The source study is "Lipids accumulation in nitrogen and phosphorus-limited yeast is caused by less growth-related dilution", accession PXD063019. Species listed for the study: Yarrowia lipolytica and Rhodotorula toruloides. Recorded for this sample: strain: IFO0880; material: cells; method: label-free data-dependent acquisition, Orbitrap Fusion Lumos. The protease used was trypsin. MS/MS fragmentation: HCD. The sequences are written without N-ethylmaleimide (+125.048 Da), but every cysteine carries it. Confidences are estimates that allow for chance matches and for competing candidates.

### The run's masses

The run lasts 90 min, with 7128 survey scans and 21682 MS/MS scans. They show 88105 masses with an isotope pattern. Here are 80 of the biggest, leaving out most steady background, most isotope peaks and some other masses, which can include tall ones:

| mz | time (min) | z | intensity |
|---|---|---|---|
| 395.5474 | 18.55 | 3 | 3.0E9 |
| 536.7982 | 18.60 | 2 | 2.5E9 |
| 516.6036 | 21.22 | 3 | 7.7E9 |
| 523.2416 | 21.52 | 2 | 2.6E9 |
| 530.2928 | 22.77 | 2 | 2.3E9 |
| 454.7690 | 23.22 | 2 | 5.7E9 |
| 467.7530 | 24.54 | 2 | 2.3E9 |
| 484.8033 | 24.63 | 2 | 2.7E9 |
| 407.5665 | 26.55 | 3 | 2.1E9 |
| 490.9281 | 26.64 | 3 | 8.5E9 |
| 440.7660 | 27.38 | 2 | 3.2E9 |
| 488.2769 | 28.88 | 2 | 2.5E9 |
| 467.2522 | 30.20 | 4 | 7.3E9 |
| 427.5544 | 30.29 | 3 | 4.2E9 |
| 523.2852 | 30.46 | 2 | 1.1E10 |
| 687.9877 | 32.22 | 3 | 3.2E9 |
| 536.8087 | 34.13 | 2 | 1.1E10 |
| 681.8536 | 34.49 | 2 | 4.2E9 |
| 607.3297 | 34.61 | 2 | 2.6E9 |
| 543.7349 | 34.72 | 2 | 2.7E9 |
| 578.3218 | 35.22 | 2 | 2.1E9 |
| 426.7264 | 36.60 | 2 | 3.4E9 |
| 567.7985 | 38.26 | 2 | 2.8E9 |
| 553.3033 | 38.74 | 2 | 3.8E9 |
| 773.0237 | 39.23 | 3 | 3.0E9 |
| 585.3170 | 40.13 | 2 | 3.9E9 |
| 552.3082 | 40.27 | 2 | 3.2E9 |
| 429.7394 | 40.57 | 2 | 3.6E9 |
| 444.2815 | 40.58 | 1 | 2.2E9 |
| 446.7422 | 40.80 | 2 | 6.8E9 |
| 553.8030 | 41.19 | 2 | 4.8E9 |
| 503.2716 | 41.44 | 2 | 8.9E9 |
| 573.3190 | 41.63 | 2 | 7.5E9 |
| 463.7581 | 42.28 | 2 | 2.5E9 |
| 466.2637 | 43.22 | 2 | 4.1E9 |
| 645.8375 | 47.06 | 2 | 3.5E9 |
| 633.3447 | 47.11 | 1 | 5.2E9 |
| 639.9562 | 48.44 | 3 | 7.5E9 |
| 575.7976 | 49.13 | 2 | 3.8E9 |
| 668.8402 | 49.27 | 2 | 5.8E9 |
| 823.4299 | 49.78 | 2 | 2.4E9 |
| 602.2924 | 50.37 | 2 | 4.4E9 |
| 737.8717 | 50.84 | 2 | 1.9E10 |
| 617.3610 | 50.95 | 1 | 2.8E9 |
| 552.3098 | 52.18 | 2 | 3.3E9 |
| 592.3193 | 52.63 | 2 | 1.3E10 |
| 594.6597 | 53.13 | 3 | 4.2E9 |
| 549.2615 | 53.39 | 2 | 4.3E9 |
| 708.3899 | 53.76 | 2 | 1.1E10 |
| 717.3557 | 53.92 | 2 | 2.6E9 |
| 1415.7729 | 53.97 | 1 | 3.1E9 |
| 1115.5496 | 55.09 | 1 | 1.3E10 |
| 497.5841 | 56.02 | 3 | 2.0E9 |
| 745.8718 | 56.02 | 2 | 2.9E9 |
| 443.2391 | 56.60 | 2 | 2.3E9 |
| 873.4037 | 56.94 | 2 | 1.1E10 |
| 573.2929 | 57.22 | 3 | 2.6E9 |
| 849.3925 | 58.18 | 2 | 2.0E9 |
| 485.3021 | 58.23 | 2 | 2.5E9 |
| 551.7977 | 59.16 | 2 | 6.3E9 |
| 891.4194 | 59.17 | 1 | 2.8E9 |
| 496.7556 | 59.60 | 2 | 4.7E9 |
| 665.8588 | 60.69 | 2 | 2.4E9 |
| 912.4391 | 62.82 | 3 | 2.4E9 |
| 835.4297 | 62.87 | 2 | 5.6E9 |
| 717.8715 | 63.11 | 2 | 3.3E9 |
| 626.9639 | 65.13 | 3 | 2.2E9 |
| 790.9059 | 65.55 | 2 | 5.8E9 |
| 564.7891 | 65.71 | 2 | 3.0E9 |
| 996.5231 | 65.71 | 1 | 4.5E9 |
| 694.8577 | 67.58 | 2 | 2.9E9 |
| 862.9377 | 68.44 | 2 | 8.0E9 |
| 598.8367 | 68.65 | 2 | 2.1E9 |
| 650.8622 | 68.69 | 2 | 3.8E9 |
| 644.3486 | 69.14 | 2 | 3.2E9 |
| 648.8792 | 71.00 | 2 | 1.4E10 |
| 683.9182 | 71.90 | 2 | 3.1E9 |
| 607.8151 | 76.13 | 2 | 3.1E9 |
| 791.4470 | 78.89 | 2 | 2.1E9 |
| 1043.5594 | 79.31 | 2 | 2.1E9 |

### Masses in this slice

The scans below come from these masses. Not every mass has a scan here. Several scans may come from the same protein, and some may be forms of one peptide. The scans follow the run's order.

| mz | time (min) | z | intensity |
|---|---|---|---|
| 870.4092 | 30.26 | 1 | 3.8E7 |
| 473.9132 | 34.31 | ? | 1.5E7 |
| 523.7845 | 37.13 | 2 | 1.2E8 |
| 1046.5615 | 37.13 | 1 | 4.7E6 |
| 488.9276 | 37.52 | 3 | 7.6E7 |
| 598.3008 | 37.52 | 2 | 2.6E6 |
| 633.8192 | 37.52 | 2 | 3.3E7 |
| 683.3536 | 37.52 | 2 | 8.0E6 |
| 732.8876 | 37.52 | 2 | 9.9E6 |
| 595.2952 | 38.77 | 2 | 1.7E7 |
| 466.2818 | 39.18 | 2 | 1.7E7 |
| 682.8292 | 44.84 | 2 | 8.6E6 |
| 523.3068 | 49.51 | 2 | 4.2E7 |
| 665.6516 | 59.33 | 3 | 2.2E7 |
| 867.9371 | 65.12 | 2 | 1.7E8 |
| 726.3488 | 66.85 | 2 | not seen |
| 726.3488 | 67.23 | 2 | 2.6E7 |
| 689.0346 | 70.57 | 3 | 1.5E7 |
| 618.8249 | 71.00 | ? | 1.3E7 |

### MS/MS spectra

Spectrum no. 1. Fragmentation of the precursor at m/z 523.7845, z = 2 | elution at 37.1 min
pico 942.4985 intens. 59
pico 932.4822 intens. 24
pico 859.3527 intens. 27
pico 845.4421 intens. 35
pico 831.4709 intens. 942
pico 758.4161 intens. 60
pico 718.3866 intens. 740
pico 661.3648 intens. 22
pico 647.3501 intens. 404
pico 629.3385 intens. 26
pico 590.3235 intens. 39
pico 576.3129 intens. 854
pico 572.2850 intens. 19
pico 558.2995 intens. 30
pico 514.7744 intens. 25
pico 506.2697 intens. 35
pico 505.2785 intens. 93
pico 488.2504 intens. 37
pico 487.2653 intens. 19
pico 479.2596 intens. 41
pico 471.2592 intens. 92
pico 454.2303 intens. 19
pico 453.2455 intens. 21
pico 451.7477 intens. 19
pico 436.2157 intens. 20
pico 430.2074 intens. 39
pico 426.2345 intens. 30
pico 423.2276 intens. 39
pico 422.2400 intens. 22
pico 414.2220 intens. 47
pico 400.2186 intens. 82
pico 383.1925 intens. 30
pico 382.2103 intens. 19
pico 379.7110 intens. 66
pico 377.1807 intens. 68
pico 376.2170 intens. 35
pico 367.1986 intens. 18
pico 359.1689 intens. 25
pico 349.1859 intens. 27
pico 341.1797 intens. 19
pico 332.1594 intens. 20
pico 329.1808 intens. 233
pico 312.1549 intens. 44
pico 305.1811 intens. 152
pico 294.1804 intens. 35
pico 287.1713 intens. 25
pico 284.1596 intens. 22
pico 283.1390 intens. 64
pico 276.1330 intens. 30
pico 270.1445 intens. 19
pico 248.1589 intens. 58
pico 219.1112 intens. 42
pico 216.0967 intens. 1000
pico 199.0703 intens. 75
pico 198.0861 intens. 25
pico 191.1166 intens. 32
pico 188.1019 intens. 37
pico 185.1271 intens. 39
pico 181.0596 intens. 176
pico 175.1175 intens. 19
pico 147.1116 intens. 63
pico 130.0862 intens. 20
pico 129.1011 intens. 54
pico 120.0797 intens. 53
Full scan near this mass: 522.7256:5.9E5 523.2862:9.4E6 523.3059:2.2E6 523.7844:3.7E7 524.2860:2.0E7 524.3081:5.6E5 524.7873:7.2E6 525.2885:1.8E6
Fragment assignments: y1 +K = 147.1116 | y2 +F = 294.1804 | y3 +Q = 422.2400 | y4 +G = 479.2596 | y5 +P = 576.3129 | y6 +A = 647.3501 | y7 +A = 718.3866 | y8 +L = 831.4709 | b2 +SQ = 216.0967 | b3 +L = 329.1808 | b4 +A = 400.2186 | b5 +A = 471.2592 | y1-H2O = 129.1011 | y1-NH3 = 130.0862 | y9-NH3 = 942.4985 | b2-H2O = 198.0861 | b2-NH3 = 199.0703 | b3-NH3 = 312.1549 | b4-H2O = 382.2103 | b4-NH3 = 383.1925 | b5-H2O = 453.2455 | b5-NH3 = 454.2303 | a2 = 188.1019 | prec-H2O++ = 514.7744 | int LA = 185.1271 | int QF = 276.1330 | int PGQ = 283.1390 | int PGQF = 430.2074 | imm F = 120.0797
Rank 1: SQLAAPGQFK, 99%
From: RHTO0S14e00804g1_1 (RHTO0S_14e00804g, A0A061BJN1)

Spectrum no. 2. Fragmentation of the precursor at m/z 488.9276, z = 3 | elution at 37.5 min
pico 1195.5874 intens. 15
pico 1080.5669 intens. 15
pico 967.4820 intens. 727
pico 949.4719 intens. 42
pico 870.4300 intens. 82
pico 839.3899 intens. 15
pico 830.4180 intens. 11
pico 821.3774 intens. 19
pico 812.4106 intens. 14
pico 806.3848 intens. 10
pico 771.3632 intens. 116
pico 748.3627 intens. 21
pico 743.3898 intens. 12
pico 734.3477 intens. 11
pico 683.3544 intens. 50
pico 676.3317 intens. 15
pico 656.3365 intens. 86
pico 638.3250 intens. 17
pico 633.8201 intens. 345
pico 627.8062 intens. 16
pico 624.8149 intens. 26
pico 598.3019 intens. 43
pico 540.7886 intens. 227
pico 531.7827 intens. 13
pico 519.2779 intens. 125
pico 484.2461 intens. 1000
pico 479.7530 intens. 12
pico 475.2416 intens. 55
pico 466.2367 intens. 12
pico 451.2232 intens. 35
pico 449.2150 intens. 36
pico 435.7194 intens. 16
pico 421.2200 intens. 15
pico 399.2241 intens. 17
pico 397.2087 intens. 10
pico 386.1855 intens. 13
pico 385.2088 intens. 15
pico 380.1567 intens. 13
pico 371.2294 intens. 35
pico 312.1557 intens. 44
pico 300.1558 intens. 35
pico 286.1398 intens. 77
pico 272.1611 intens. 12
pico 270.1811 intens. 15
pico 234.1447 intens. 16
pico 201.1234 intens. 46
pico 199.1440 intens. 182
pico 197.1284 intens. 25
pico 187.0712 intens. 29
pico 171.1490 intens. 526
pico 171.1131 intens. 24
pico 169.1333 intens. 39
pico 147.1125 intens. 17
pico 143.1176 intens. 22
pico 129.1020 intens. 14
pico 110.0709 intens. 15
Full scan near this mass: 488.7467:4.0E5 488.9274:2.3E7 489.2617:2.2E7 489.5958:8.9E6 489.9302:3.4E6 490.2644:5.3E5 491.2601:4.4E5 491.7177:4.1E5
Fragment assignments: y1 +K = 147.1125 | y2 +S = 234.1447 | y5 +PST = 519.2779 | y6 +H = 656.3365 | y7 +D = 771.3632 | y7++ = 386.1855 | y8 +V = 870.4300 | y8++ = 435.7194 | y9 +P = 967.4820 | y9++ = 484.2461 | y10 +I = 1080.5669 | y10++ = 540.7886 | y11 +D = 1195.5874 | y11++ = 598.3019 | y12++ +A = 633.8201 | y13++ +V = 683.3544 | b2 +VV = 199.1440 | b3 +A = 270.1811 | b4 +D = 385.2088 | y1-H2O = 129.1020 | y6-H2O = 638.3250 | y9-H2O = 949.4719 | y9-H2O++ = 475.2416 | y10-H2O++ = 531.7827 | y12-H2O++ = 624.8149 | a2 = 171.1490 | int VA-CO = 143.1176 | int PV-CO = 169.1333 | int VA = 171.1131 | int AD = 187.0712 | int PV = 197.1284 | int VAD = 286.1398 | int ADI = 300.1558 | int PVD = 312.1557 | int ADIP = 397.2087 | int VADI = 399.2241 | int PVDH = 449.2150 | imm H = 110.0709
Rank 1: VVADIPVDHPSTSK, 99%
From: FHA domain-containing protein (AAT19DRAFT_10781, A0A2S9ZY03)

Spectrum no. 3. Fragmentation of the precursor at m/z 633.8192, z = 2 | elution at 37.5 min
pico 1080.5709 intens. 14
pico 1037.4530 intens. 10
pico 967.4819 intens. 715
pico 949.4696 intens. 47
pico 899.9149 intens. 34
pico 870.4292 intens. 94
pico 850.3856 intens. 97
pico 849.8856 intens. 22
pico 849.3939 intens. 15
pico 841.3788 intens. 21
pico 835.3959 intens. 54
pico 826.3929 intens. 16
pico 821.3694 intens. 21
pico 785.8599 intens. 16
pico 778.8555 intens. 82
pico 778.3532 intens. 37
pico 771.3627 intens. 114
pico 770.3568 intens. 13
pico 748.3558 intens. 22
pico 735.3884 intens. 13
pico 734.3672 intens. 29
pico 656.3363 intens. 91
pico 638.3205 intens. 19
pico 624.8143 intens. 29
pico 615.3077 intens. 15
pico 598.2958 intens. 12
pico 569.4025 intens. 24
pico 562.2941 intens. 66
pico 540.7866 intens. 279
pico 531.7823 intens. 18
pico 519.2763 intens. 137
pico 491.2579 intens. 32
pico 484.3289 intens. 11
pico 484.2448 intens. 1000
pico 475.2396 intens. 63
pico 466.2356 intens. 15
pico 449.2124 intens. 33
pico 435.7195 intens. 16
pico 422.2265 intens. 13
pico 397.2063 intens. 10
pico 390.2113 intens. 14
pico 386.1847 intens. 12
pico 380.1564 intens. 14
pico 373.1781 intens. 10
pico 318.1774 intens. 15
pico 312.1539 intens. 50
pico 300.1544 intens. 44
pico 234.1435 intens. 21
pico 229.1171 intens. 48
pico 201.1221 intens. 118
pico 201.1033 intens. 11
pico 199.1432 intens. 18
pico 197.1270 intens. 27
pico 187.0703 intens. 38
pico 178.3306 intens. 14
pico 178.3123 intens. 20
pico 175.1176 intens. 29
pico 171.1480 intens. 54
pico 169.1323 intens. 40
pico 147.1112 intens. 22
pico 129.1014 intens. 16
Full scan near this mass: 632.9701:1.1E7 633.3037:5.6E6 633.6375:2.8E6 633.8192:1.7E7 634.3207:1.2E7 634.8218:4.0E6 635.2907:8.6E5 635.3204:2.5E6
Against scan 2, the neutral mass is about 198.14 Da lighter. The two peak together, so the shorter may have broken off the longer in the ion source. Recurring here: that scan's y7++, y8, y8++, y9, y9++, y10, y10++ and y11++. Shifted by that mass: that scan's b4 to 187.0703 (b2 here).
Fragment assignments: y1 +K = 147.1112 | y2 +S = 234.1435 | y4 +ST = 422.2265 | y5 +P = 519.2763 | y6 +H = 656.3363 | y7 +D = 771.3627 | y7++ = 386.1847 | y8 +V = 870.4292 | y8++ = 435.7195 | y9 +P = 967.4819 | y9++ = 484.2448 | y10 +I = 1080.5709 | y10++ = 540.7866 | y11++ +D = 598.2958 | b2 +AD = 187.0703 | b3 +I = 300.1544 | b4 +P = 397.2063 | b7 +VDH = 748.3558 | y1-H2O = 129.1014 | y6-H2O = 638.3205 | y9-H2O = 949.4696 | y9-H2O++ = 475.2396 | y10-H2O++ = 531.7823 | prec-H2O++ = 624.8143 | int PV-CO = 169.1323 | int PV = 197.1270 | int DI-CO = 201.1221 | int DI = 229.1171 | int PVD = 312.1539 | int PVDH = 449.2124
Rank 1: ADIPVDHPSTSK, 99%
From: FHA domain-containing protein (AAT19DRAFT_10781, A0A2S9ZY03)

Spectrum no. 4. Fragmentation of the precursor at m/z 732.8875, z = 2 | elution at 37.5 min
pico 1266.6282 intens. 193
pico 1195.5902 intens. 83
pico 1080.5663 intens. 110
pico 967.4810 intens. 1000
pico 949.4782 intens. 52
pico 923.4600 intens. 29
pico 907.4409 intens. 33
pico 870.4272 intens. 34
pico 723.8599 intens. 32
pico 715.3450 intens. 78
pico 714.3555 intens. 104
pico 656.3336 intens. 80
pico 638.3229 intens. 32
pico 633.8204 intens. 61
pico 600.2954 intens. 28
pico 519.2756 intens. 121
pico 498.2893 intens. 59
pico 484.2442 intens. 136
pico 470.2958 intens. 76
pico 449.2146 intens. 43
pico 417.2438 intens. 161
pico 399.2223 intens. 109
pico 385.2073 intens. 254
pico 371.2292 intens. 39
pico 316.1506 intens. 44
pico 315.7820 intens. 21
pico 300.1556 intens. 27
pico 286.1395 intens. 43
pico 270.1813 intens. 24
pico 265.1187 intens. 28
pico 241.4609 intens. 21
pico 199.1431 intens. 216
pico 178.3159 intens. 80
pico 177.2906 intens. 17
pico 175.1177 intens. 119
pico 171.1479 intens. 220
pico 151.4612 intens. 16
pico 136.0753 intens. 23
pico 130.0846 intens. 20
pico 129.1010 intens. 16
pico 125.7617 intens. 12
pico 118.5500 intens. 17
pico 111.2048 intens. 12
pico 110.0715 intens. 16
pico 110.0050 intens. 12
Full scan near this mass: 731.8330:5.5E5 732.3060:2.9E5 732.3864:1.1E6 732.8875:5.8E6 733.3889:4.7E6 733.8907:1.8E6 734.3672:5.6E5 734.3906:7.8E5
The same neutral mass as scan 2, at another charge and at about the same time. The peaks in common include scan 2's y5, y6, y8, y9, y9++, y10, y11 and y12++.
Fragment assignments: y5 = 519.2756 | y6 +H = 656.3336 | y8 +VD = 870.4272 | y9 +P = 967.4810 | y9++ = 484.2442 | y10 +I = 1080.5663 | y11 +D = 1195.5902 | y12 +A = 1266.6282 | y12++ = 633.8204 | b2 +VV = 199.1431 | b3 +A = 270.1813 | b4 +D = 385.2073 | b5 +I = 498.2893 | y1-H2O = 129.1010 | y1-NH3 = 130.0846 | y6-H2O = 638.3229 | y9-H2O = 949.4782 | a2 = 171.1479 | a5 = 470.2958 | int VAD = 286.1395 | int ADI = 300.1556 | int VADI = 399.2223 | int PVDH = 449.2146 | imm H = 110.0715
Rank 1: VVADIPVDHPSTSK, 99%
From: FHA domain-containing protein (AAT19DRAFT_10781, A0A2S9ZY03)

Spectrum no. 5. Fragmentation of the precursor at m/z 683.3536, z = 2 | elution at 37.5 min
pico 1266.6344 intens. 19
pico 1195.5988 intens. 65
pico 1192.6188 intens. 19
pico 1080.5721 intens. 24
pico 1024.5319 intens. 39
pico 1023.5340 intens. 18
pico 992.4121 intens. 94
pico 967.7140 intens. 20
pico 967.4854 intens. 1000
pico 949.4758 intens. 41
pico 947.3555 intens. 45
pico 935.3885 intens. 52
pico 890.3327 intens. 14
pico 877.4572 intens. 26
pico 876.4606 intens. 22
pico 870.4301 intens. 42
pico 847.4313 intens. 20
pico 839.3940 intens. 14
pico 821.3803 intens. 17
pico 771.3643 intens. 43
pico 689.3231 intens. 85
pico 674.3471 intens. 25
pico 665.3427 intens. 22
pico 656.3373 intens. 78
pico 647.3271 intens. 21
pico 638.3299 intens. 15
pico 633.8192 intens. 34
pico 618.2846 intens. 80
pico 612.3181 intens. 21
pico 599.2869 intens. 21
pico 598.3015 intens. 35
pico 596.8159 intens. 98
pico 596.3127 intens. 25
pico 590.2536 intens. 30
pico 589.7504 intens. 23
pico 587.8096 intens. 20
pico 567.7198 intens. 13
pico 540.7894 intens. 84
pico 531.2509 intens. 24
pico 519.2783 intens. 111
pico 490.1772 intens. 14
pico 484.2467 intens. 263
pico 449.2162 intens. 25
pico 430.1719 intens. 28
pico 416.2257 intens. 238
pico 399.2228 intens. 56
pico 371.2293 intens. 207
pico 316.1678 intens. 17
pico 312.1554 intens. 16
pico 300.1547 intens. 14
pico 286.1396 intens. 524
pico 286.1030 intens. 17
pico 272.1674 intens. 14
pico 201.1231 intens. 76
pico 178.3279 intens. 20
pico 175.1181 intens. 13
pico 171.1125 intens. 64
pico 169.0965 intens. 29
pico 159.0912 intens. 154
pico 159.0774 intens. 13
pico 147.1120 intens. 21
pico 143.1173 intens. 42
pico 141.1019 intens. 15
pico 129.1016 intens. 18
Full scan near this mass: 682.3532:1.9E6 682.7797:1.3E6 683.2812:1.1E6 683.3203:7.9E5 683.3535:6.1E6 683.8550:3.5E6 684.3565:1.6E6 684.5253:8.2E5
Compared with scan 4, the neutral mass is about 99.07 Da lighter. The two peak together, so the shorter may have broken off the longer in the ion source. Recurring here: scan 4's y6, y8, y9, y9++, y10, y11, y12 and y12++. Moved by the same mass: scan 4's b3 to 171.1125 (b2 here), b4 to 286.1396 (b3 here), b5 to 399.2228 (b4 here).
Fragment assignments: y1 +K = 147.1120 | y5 = 519.2783 | y6 +H = 656.3373 | y7 +D = 771.3643 | y8 +V = 870.4301 | y9 +P = 967.4854 | y9++ = 484.2467 | y10 +I = 1080.5721 | y10++ = 540.7894 | y11 +D = 1195.5988 | y11++ = 598.3015 | y12 +A = 1266.6344 | y12++ = 633.8192 | b2 +VA = 171.1125 | b3 +D = 286.1396 | b4 +I = 399.2228 | b8 = 847.4313 | y1-H2O = 129.1016 | y6-H2O = 638.3299 | y9-H2O = 949.4758 | a2 = 143.1173 | a4 = 371.2293 | prec-H2O++ = 674.3471 | int ADI = 300.1547 | int PVD = 312.1554 | int PVDH = 449.2162
Rank 1: VADIPVDHPSTSK, 99%
From: FHA domain-containing protein (AAT19DRAFT_10781, A0A2S9ZY03)

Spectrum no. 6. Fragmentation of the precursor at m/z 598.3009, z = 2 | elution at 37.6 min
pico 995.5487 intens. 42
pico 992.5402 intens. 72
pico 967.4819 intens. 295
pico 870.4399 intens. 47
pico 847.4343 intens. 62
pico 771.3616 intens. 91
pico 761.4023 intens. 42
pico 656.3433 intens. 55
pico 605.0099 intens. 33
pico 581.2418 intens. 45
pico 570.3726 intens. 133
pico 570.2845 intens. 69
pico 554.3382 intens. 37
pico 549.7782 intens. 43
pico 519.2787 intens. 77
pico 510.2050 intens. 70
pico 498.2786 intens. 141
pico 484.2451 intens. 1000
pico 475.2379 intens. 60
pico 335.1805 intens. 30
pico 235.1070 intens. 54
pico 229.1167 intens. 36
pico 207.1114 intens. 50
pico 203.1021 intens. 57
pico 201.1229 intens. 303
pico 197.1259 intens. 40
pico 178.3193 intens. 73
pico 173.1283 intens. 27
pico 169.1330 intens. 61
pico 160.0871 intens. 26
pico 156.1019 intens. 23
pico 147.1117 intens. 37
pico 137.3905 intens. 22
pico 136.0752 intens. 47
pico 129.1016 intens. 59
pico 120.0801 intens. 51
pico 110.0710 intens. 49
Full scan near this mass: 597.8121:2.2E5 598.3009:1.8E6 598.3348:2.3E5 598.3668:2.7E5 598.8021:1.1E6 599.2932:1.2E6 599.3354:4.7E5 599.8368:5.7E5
Relative to scan 3, the neutral mass is about 71.04 Da lighter. The two peak together, so the shorter may have broken off the longer in the ion source. The peaks in common include scan 3's y1, y5, y6, y7, y8, y9 and y9++. Moved by the same mass: that scan's b3 to 229.1167 (b2 here).
Fragment assignments: y1 +K = 147.1117 | y5 = 519.2787 | y6 +H = 656.3433 | y7 +D = 771.3616 | y8 +V = 870.4399 | y9 +P = 967.4819 | y9++ = 484.2451 | b2 +DI = 229.1167 | y1-H2O = 129.1016 | y9-H2O++ = 475.2379 | a2 = 201.1229 | imm H = 110.0710
Rank 1: DIPVDHPSTSK, 99%
From: FHA domain-containing protein (AAT19DRAFT_10781, A0A2S9ZY03)

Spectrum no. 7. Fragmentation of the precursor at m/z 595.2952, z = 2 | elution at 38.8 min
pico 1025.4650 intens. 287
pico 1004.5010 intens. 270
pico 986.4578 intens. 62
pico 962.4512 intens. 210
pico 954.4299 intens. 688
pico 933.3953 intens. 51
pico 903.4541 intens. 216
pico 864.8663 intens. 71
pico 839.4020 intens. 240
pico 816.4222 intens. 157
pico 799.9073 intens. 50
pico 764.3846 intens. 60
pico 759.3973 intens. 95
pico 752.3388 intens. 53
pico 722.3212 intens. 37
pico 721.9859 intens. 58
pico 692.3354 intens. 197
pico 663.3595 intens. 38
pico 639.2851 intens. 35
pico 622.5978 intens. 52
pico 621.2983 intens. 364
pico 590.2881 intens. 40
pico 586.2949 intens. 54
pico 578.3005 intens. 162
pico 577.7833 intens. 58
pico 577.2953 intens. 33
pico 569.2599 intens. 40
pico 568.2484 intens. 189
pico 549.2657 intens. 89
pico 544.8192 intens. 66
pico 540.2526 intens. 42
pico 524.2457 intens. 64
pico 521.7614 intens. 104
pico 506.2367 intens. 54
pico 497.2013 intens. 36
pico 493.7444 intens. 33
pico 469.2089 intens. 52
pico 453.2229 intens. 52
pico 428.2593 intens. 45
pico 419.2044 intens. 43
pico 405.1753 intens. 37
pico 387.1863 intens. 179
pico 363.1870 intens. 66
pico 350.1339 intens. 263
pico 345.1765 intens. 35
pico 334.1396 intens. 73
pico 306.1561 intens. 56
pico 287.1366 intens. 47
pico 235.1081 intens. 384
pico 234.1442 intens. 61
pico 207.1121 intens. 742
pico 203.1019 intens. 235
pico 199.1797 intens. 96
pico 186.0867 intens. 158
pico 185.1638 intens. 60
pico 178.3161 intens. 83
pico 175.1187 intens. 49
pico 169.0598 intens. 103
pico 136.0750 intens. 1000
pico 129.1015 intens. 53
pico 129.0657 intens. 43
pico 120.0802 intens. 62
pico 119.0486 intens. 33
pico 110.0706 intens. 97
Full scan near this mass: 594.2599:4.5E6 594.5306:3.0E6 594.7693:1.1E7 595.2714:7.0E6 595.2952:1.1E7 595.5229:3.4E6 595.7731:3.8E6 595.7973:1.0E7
Fragment assignments: y2 +SK = 234.1442 | y3 +E = 363.1870 | y4 +W = 549.2657 | y6 +PL = 759.3973 | y7 +G = 816.4222 | y8 +S = 903.4541 | y9 +T = 1004.5010 | b2 +GQ = 186.0867 | b3 +T = 287.1366 | y1-H2O = 129.1015 | y3-H2O = 345.1765 | y9-H2O++ = 493.7444 | b2-NH3 = 169.0598 | b10-H2O = 1025.4650 | prec-H2O++ = 586.2949
Rank 1: GQTSGPLWESK, 99%
From: Glycosyl transferase CAP10 domain-containing protein (AAT19DRAFT_10371, A0A2T0A0K5)

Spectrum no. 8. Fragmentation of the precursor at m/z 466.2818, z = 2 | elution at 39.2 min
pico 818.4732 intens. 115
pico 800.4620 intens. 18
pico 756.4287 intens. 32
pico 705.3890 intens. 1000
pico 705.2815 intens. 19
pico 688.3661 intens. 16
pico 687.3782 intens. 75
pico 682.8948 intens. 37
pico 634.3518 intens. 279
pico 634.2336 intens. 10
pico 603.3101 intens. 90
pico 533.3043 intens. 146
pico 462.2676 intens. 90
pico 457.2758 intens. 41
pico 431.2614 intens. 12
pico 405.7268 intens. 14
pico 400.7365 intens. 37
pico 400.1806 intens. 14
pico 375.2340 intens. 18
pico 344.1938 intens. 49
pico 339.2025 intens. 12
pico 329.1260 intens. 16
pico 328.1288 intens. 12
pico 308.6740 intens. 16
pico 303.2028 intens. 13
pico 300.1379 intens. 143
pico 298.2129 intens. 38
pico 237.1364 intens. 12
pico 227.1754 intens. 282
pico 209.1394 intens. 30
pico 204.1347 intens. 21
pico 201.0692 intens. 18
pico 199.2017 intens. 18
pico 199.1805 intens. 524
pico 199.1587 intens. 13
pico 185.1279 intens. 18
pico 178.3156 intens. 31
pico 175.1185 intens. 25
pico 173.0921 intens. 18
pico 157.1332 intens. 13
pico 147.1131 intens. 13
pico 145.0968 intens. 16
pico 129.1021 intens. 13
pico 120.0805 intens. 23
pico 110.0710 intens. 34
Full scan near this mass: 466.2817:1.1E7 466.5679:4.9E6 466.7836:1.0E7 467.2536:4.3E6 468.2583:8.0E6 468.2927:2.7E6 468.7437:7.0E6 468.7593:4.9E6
Fragment assignments: y1 +R = 175.1185 | y3 +SL = 375.2340 | y4 +S = 462.2676 | y5 +A = 533.3043 | y6 +T = 634.3518 | y7 +A = 705.3890 | y8 +L = 818.4732 | b2 +LL = 227.1754 | b3 +A = 298.2129 | y6-H2O++ = 308.6740 | y7-H2O = 687.3782 | y7-NH3 = 688.3661 | y7-H2O++ = 344.1938 | y8-H2O = 800.4620 | y8-H2O++ = 400.7365 | a2 = 199.1805 | prec-H2O++ = 457.2758 | int AT-CO = 145.0968 | int LA-CO = 157.1332 | int AT = 173.0921 | int LA = 185.1279
Rank 1: LLATASSLR, 99%
From: Zn(2)-C6 fungal-type domain-containing protein (AAT19DRAFT_14005, A0A2T0AAD9)

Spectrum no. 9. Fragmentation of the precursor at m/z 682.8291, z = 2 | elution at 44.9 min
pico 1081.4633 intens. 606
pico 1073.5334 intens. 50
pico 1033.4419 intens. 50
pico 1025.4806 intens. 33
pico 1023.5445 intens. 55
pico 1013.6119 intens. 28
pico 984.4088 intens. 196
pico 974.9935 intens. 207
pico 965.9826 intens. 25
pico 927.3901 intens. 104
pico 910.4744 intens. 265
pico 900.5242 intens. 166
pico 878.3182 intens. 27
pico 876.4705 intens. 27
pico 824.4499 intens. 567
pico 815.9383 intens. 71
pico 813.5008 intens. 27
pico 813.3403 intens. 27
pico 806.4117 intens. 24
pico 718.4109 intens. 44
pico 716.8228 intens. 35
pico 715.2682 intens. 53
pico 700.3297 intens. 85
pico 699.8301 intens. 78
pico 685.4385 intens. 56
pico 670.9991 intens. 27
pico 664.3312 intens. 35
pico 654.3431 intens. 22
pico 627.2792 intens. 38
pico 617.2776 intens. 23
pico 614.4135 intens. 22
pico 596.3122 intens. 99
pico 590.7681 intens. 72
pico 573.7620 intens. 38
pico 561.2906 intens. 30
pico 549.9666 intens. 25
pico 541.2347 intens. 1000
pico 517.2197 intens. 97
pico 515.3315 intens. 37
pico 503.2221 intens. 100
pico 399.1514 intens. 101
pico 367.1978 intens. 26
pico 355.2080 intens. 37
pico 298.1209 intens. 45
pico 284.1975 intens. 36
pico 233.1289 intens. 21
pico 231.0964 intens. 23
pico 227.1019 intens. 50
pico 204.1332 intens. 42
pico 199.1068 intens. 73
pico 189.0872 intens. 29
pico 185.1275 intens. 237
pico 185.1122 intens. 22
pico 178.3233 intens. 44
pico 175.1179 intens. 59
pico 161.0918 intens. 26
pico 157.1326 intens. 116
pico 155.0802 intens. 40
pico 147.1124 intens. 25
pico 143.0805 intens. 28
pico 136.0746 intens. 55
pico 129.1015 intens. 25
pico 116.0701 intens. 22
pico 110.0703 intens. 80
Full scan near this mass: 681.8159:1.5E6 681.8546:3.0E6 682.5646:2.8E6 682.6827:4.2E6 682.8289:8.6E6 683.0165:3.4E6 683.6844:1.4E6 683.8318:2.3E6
Fragment assignments: y1 +K = 147.1124 | y2 +G = 204.1332 | y3 +Y = 367.1978 | y5 +ME = 627.2792 | y7 +GE = 813.3403 | y9 +GG = 927.3901 | y10 +G = 984.4088 | y11 +P = 1081.4633 | y11++ = 541.2347 | y12++ +V = 590.7681 | b2 +AL = 185.1275 | b3 +V = 284.1975 | y1-H2O = 129.1015 | a2 = 157.1326 | int PG = 155.0802 | imm Y = 136.0746
Rank 1: ALVPGGGGEMEYGK, 99%
From: FHA domain-containing protein (AAT19DRAFT_10781, A0A2S9ZY03)

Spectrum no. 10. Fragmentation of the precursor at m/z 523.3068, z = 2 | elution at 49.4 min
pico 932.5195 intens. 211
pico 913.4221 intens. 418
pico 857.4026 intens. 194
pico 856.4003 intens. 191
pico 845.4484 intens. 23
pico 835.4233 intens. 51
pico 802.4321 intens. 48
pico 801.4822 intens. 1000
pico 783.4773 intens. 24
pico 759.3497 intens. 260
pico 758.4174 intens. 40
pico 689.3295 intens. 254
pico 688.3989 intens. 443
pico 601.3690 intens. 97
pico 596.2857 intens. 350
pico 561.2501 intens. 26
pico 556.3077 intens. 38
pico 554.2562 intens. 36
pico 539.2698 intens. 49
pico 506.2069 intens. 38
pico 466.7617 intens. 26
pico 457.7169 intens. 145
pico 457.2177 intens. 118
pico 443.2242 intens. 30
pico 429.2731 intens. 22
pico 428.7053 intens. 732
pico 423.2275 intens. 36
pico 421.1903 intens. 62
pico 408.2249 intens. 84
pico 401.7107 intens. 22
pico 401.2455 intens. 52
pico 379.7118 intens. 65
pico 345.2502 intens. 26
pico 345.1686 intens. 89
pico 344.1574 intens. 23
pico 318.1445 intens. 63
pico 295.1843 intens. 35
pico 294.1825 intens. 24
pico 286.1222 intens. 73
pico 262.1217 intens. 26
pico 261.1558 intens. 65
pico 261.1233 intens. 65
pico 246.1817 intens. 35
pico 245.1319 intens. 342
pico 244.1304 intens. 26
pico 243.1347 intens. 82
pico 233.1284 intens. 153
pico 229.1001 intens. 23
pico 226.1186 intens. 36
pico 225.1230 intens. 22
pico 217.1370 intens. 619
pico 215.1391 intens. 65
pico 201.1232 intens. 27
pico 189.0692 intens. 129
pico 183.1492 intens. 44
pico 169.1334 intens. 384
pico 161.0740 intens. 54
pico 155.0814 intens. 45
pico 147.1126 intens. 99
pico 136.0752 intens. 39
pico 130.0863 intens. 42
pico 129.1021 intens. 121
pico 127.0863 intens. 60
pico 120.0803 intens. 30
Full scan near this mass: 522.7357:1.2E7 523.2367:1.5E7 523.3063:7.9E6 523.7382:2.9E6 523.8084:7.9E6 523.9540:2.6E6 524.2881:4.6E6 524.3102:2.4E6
Fragment assignments: y1 +K = 147.1126 | y2 +V = 246.1817 | y3 +V = 345.2502 | y6 +NAA = 601.3690 | y7 +S = 688.3989 | y8 +L = 801.4822 | y8++ = 401.2455 | y9 +M = 932.5195 | y9++ = 466.7617 | b2 +LM = 245.1319 | y1-H2O = 129.1021 | y1-NH3 = 130.0863 | y8-H2O = 783.4773 | a2 = 217.1370 | int SNAA = 344.1574
Rank 1: LMLSNAAVVK, 99%
From: Glycosyl transferase CAP10 domain-containing protein (AAT19DRAFT_10371, A0A2T0A0K5)
Likely co-fragmented peptide: MGPYGMFNK (2+, m/z 522.74): b2 = 189.0692 | y2 = 261.1558 | b3 = 286.1222 | y3 = 408.2249 | b5 = 506.2069 | y5 = 596.2857 | y6 = 759.3497 | y7 = 856.4003 | y8 = 913.4221

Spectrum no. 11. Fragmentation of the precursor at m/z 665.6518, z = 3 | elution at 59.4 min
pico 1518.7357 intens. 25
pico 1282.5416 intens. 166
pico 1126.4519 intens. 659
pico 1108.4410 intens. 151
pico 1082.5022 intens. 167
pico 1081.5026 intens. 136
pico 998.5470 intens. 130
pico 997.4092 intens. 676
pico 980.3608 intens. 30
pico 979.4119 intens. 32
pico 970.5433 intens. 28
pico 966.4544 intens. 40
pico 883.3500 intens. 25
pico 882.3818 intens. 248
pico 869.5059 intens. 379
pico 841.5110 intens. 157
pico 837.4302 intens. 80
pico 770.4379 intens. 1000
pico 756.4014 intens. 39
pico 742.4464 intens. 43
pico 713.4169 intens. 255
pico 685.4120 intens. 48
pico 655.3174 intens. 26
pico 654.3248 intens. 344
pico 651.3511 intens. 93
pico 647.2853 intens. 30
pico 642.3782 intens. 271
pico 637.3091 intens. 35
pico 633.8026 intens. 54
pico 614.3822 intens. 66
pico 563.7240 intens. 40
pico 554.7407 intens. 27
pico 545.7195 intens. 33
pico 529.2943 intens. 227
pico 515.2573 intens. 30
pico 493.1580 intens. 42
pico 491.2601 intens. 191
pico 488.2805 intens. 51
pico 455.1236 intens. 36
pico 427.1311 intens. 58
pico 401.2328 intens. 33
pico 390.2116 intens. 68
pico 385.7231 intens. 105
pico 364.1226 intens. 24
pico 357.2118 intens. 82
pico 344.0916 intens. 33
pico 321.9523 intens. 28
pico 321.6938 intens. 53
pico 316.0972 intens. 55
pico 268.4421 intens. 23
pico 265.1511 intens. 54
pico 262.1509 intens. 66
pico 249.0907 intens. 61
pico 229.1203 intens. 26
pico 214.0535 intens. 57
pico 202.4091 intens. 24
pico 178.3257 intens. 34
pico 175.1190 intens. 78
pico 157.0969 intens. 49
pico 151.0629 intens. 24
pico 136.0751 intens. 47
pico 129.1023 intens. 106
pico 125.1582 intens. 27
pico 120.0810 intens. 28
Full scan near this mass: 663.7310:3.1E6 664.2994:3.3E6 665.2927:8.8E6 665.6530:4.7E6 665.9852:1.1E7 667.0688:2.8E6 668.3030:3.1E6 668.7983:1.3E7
Fragment assignments: y1 +R = 175.1190 | y2 +S = 262.1509 | y3 +Q = 390.2116 | y4 +T = 491.2601 | y5 +Y = 654.3248 | y6 +C = 882.3818 | y7 +D = 997.4092 | y8 +E = 1126.4519 | y8++ = 563.7240 | y10 +GV = 1282.5416 | b3 +RML = 401.2328 | b4 +Q = 529.2943 | b4++ = 265.1511 | b5 +L = 642.3782 | b5++ = 321.6938 | b6 +A = 713.4169 | b6++ = 357.2118 | b7 +G = 770.4379 | b7++ = 385.7231 | b8 +V = 869.5059 | b9 +E = 998.5470 | y8-H2O = 1108.4410 | a5 = 614.3822 | a7 = 742.4464 | a8 = 841.5110 | int GV-CO = 129.1023 | int GV = 157.0969 | int VE = 229.1203 | int DC-CO = 316.0972 | int DC = 344.0916 | imm Y = 136.0751
Rank 1: RMLQLAGVEDCYTQSR, 99%
From: Small ribosomal subunit protein uS5 (FGENESH: predicted gene_3.548, A0A061AXW8)

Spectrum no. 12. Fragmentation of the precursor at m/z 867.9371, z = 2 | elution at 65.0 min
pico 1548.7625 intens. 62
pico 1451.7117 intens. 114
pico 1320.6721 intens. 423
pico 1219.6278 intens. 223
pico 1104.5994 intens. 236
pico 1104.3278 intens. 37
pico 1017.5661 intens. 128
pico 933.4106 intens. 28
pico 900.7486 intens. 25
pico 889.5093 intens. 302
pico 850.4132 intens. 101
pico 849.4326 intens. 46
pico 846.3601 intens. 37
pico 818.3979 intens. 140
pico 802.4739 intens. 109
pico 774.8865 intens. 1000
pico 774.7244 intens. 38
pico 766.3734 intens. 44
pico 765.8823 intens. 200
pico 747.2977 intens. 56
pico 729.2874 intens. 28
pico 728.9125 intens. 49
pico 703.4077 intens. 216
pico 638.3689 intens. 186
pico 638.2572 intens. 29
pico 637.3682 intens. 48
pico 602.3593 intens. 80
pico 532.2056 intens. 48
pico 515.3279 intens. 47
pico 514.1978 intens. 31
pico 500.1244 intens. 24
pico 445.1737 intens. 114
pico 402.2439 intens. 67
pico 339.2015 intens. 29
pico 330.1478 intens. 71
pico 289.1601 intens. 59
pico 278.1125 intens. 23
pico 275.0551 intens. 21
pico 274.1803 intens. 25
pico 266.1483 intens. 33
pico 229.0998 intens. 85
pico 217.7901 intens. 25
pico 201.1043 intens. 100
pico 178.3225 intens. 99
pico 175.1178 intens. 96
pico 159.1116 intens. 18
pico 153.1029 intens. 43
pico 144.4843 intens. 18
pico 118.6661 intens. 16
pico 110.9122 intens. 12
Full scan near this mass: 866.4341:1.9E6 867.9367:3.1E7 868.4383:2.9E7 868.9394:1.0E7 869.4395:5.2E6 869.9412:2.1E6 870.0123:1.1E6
Fragment assignments: y1 +R = 175.1178 | y2 +N = 289.1601 | y3 +L = 402.2439 | y4 +L = 515.3279 | y5 +S = 602.3593 | y6 +T = 703.4077 | y7 +V = 802.4739 | y8 +S = 889.5093 | y9 +Q = 1017.5661 | y10 +S = 1104.5994 | y11 +D = 1219.6278 | y12 +T = 1320.6721 | y13 +M = 1451.7117 | y14 +P = 1548.7625 | y14++ = 774.8865 | y15++ +S = 818.3979 | b8 = 846.3601 | y14-H2O++ = 765.8823 | y14-NH3++ = 766.3734 | b3-H2O = 266.1483 | a2 = 159.1116 | int PM-CO = 201.1043 | int PM = 229.0998 | int PMT = 330.1478 | int PMTD = 445.1737 | int PMTDS = 532.2056
Rank 1: VSPMTDSQSVTSLLNR, 99%
From: RHTO0S14e03840g1_1 (RHTO0S_14e03840g, A0A061BKB6)

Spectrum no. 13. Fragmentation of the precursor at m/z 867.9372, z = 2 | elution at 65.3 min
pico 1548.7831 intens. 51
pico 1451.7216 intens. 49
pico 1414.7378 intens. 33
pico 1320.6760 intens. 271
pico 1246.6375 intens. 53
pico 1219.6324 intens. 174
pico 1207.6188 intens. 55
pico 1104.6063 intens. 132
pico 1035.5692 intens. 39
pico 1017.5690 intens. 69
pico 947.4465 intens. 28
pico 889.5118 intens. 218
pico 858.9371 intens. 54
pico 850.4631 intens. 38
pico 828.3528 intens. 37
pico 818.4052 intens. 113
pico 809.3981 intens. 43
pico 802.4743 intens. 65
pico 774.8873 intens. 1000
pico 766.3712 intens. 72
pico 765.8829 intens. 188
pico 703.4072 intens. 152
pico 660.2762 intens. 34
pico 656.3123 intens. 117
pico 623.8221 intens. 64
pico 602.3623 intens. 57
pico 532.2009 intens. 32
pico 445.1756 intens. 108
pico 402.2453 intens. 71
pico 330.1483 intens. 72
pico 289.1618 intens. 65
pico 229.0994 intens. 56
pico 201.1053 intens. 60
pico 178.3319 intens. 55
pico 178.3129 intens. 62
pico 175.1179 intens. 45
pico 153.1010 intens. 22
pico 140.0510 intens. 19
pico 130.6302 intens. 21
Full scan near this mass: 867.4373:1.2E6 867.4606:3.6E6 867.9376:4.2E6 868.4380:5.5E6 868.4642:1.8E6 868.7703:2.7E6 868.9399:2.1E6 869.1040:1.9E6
The same precursor as scan 12 and at about the same time. The peaks in common include scan 12's y9, y10, y11, y12, y13, y14, y14++ and y15++.
Fragment assignments: y1 +R = 175.1179 | y2 +N = 289.1618 | y3 +L = 402.2453 | y5 +SL = 602.3623 | y6 +T = 703.4072 | y7 +V = 802.4743 | y8 +S = 889.5118 | y9 +Q = 1017.5690 | y10 +S = 1104.6063 | y11 +D = 1219.6324 | y12 +T = 1320.6760 | y13 +M = 1451.7216 | y14 +P = 1548.7831 | y14++ = 774.8873 | y15++ +S = 818.4052 | y14-H2O++ = 765.8829 | y14-NH3++ = 766.3712 | y15-H2O++ = 809.3981 | b8-H2O = 828.3528 | prec-H2O++ = 858.9371 | int PM-CO = 201.1053 | int PM = 229.0994 | int PMT = 330.1483 | int PMTD = 445.1756
Rank 1: VSPMTDSQSVTSLLNR, 99%
From: RHTO0S14e03840g1_1 (RHTO0S_14e03840g, A0A061BKB6)

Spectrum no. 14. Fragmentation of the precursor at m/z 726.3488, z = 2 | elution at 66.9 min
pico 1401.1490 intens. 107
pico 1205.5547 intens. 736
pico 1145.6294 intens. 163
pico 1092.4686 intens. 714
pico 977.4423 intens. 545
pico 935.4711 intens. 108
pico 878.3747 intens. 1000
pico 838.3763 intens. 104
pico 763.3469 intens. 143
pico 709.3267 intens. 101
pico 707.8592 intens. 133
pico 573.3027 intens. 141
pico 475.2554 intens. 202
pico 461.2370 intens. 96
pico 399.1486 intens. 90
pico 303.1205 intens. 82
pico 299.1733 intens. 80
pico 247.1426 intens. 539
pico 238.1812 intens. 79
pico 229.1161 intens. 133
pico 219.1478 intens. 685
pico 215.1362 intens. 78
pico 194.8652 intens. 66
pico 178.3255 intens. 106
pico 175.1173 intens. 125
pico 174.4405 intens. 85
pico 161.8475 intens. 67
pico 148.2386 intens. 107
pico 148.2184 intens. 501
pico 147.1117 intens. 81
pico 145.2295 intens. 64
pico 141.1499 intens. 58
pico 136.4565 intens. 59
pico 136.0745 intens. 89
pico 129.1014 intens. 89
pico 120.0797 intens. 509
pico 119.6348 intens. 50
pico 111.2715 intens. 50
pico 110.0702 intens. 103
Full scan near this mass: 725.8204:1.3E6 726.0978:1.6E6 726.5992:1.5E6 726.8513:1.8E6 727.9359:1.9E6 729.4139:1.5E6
Fragment assignments: y1 +R = 175.1173 | y7 = 763.3469 | y8 +D = 878.3747 | y9 +V = 977.4423 | y10 +D = 1092.4686 | y11 +L = 1205.5547 | b2 +FV = 247.1426 | b4 +LD = 475.2554 | a2 = 219.1478 | int LD = 229.1161 | imm F = 120.0797
Rank 1: FVLDVDGNSWSGR, 99%
From: Glycosyl transferase CAP10 domain-containing protein (AAT19DRAFT_10371, A0A2T0A0K5)

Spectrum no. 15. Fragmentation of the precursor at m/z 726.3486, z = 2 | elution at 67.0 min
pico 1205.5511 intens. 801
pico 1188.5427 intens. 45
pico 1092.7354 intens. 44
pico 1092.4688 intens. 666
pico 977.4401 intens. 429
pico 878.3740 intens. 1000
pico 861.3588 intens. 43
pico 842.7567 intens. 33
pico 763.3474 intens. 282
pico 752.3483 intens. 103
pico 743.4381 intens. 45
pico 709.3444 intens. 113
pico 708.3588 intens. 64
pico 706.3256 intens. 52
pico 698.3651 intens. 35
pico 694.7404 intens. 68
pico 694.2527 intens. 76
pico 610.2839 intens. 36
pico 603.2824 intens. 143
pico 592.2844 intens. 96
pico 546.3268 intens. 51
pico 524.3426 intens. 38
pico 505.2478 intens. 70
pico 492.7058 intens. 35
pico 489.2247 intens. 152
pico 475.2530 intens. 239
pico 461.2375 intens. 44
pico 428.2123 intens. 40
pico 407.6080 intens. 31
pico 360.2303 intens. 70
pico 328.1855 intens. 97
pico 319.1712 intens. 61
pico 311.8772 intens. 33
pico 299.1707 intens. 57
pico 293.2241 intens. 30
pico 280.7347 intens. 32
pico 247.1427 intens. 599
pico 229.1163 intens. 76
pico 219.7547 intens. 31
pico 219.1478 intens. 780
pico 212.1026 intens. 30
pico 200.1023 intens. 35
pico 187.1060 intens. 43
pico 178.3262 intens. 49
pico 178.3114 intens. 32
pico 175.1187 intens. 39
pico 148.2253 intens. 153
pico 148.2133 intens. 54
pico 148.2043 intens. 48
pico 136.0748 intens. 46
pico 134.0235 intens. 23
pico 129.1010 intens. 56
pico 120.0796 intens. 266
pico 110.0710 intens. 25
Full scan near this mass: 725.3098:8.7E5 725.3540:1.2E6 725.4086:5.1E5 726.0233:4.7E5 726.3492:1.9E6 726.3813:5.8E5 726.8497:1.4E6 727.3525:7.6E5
Same precursor as scan 14 and at about the same time. The peaks in common include scan 14's b2, b4, y1, y7, y8, y9, y10 and y11.
Fragment assignments: y1 +R = 175.1187 | y3 +SG = 319.1712 | y4 +W = 505.2478 | y5 +S = 592.2844 | y6 +N = 706.3256 | y7 +G = 763.3474 | y8 +D = 878.3740 | y9 +V = 977.4401 | y9++ = 489.2247 | y10 +D = 1092.4688 | y11 +L = 1205.5511 | y11++ = 603.2824 | b2 +FV = 247.1427 | b3 +L = 360.2303 | b4 +D = 475.2530 | y8-NH3 = 861.3588 | a2 = 219.1478 | int LD = 229.1163 | int VLD = 328.1855 | imm F = 120.0796
Rank 1: FVLDVDGNSWSGR, 99%
From: Glycosyl transferase CAP10 domain-containing protein (AAT19DRAFT_10371, A0A2T0A0K5)

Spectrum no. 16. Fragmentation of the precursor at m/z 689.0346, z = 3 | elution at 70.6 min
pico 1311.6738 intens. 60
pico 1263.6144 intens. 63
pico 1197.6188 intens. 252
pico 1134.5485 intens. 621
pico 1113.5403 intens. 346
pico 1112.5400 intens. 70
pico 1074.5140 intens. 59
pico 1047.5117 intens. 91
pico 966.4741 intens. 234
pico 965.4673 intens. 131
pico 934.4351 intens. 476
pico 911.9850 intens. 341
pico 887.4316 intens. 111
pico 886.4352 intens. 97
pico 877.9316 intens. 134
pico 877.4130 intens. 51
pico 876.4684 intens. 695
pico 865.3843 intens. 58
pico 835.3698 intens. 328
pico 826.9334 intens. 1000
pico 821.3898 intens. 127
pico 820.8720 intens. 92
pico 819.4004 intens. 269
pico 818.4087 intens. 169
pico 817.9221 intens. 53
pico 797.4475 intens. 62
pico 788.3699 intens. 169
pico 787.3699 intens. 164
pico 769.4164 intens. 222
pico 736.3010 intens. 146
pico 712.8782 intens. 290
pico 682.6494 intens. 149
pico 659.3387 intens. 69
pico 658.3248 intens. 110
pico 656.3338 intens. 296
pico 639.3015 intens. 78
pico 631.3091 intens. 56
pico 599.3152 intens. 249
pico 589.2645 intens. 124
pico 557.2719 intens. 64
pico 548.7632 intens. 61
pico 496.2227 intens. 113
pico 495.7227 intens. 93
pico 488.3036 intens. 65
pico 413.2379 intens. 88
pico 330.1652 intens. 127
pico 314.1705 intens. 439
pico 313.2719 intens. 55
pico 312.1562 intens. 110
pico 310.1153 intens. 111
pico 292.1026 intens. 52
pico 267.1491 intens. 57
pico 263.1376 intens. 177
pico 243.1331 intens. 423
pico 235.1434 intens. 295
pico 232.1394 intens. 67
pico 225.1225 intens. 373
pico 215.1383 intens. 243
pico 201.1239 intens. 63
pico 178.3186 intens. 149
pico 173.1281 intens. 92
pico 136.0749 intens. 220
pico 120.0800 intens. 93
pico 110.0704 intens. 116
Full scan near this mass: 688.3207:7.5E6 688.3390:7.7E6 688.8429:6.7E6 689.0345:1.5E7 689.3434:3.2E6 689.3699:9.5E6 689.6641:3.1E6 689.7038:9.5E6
Fragment assignments: y11 = 1197.6188 | y11++ = 599.3152 | y12 +N = 1311.6738 | y12++ = 656.3338 | y13++ +L = 712.8782 | y14++ +L = 769.4164 | y15++ +D = 826.9334 | y16++ +V = 876.4684 | y17++ +A = 911.9850 | b2 +[Acetyl]-SL = 243.1331 | b3 +A = 314.1705 | b4 +V = 413.2379 | y2-NH3 = 267.1491 | y15-H2O++ = 817.9221 | y15-NH3++ = 818.4087 | b2-H2O = 225.1225 | a2 = 215.1383 | imm H = 110.0704
Rank 1: [Acetyl]-SLAVDLLNPSAEKTAQTHK, 90%
From: 40S ribosomal protein S27 (AAT19DRAFT_14937, A0A2T0A997)
Likely co-fragmented peptide: LESIVVECMTK (2+, m/z 688.84): b3 = 330.1652 | y5 = 736.3010 | y6 = 835.3698 | y7 = 934.4351 | y9 = 1134.5485

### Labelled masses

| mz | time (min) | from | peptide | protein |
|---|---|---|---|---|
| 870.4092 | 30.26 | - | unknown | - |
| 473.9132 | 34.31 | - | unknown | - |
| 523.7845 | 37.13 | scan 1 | SQLAAPGQFK | RHTO0S14e00804g1_1 (A0A061BJN1) |
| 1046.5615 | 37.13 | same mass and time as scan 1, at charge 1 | SQLAAPGQFK | RHTO0S14e00804g1_1 (A0A061BJN1) |
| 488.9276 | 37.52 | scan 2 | VVADIPVDHPSTSK | FHA domain-containing protein (A0A2S9ZY03) |
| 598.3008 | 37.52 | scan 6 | DIPVDHPSTSK | FHA domain-containing protein (A0A2S9ZY03) |
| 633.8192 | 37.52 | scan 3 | ADIPVDHPSTSK | FHA domain-containing protein (A0A2S9ZY03) |
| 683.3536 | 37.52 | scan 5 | VADIPVDHPSTSK | FHA domain-containing protein (A0A2S9ZY03) |
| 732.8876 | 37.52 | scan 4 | VVADIPVDHPSTSK | FHA domain-containing protein (A0A2S9ZY03) |
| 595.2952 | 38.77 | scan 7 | GQTSGPLWESK | Glycosyl transferase CAP10 domain-containing protein (A0A2T0A0K5) |
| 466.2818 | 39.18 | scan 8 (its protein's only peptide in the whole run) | LLATASSLR | Zn(2)-C6 fungal-type domain-containing protein (A0A2T0AAD9) (rests on one peptide) |
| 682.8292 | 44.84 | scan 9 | ALVPGGGGEMEYGK | FHA domain-containing protein (A0A2S9ZY03) |
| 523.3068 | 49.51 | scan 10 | LMLSNAAVVK | Glycosyl transferase CAP10 domain-containing protein (A0A2T0A0K5) |
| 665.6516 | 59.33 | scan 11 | RMLQLAGVEDCYTQSR | Small ribosomal subunit protein uS5 (A0A061AXW8) |
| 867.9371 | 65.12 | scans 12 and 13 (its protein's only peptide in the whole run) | VSPMTDSQSVTSLLNR | RHTO0S14e03840g1_1 (A0A061BKB6) (rests on one peptide) |
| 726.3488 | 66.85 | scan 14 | FVLDVDGNSWSGR | Glycosyl transferase CAP10 domain-containing protein (A0A2T0A0K5) |
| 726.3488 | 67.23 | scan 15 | FVLDVDGNSWSGR | Glycosyl transferase CAP10 domain-containing protein (A0A2T0A0K5) |
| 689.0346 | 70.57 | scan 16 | [Acetyl]-SLAVDLLNPSAEKTAQTHK | 40S ribosomal protein S27 (A0A2T0A997) |
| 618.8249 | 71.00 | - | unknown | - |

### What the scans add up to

- Scans 2, 3, 4, 5, 6 and 9: 5 peptides of FHA domain-containing protein (AAT19DRAFT_10781, A0A2S9ZY03). These scans cover residues 124-137 and 226-239 of its 314 residues.
- Scans 7, 10, 14 and 15: 3 peptides of Glycosyl transferase CAP10 domain-containing protein (AAT19DRAFT_10371, A0A2T0A0K5). These scans cover residues 555-565, 655-667 and 671-680 of its 792 residues.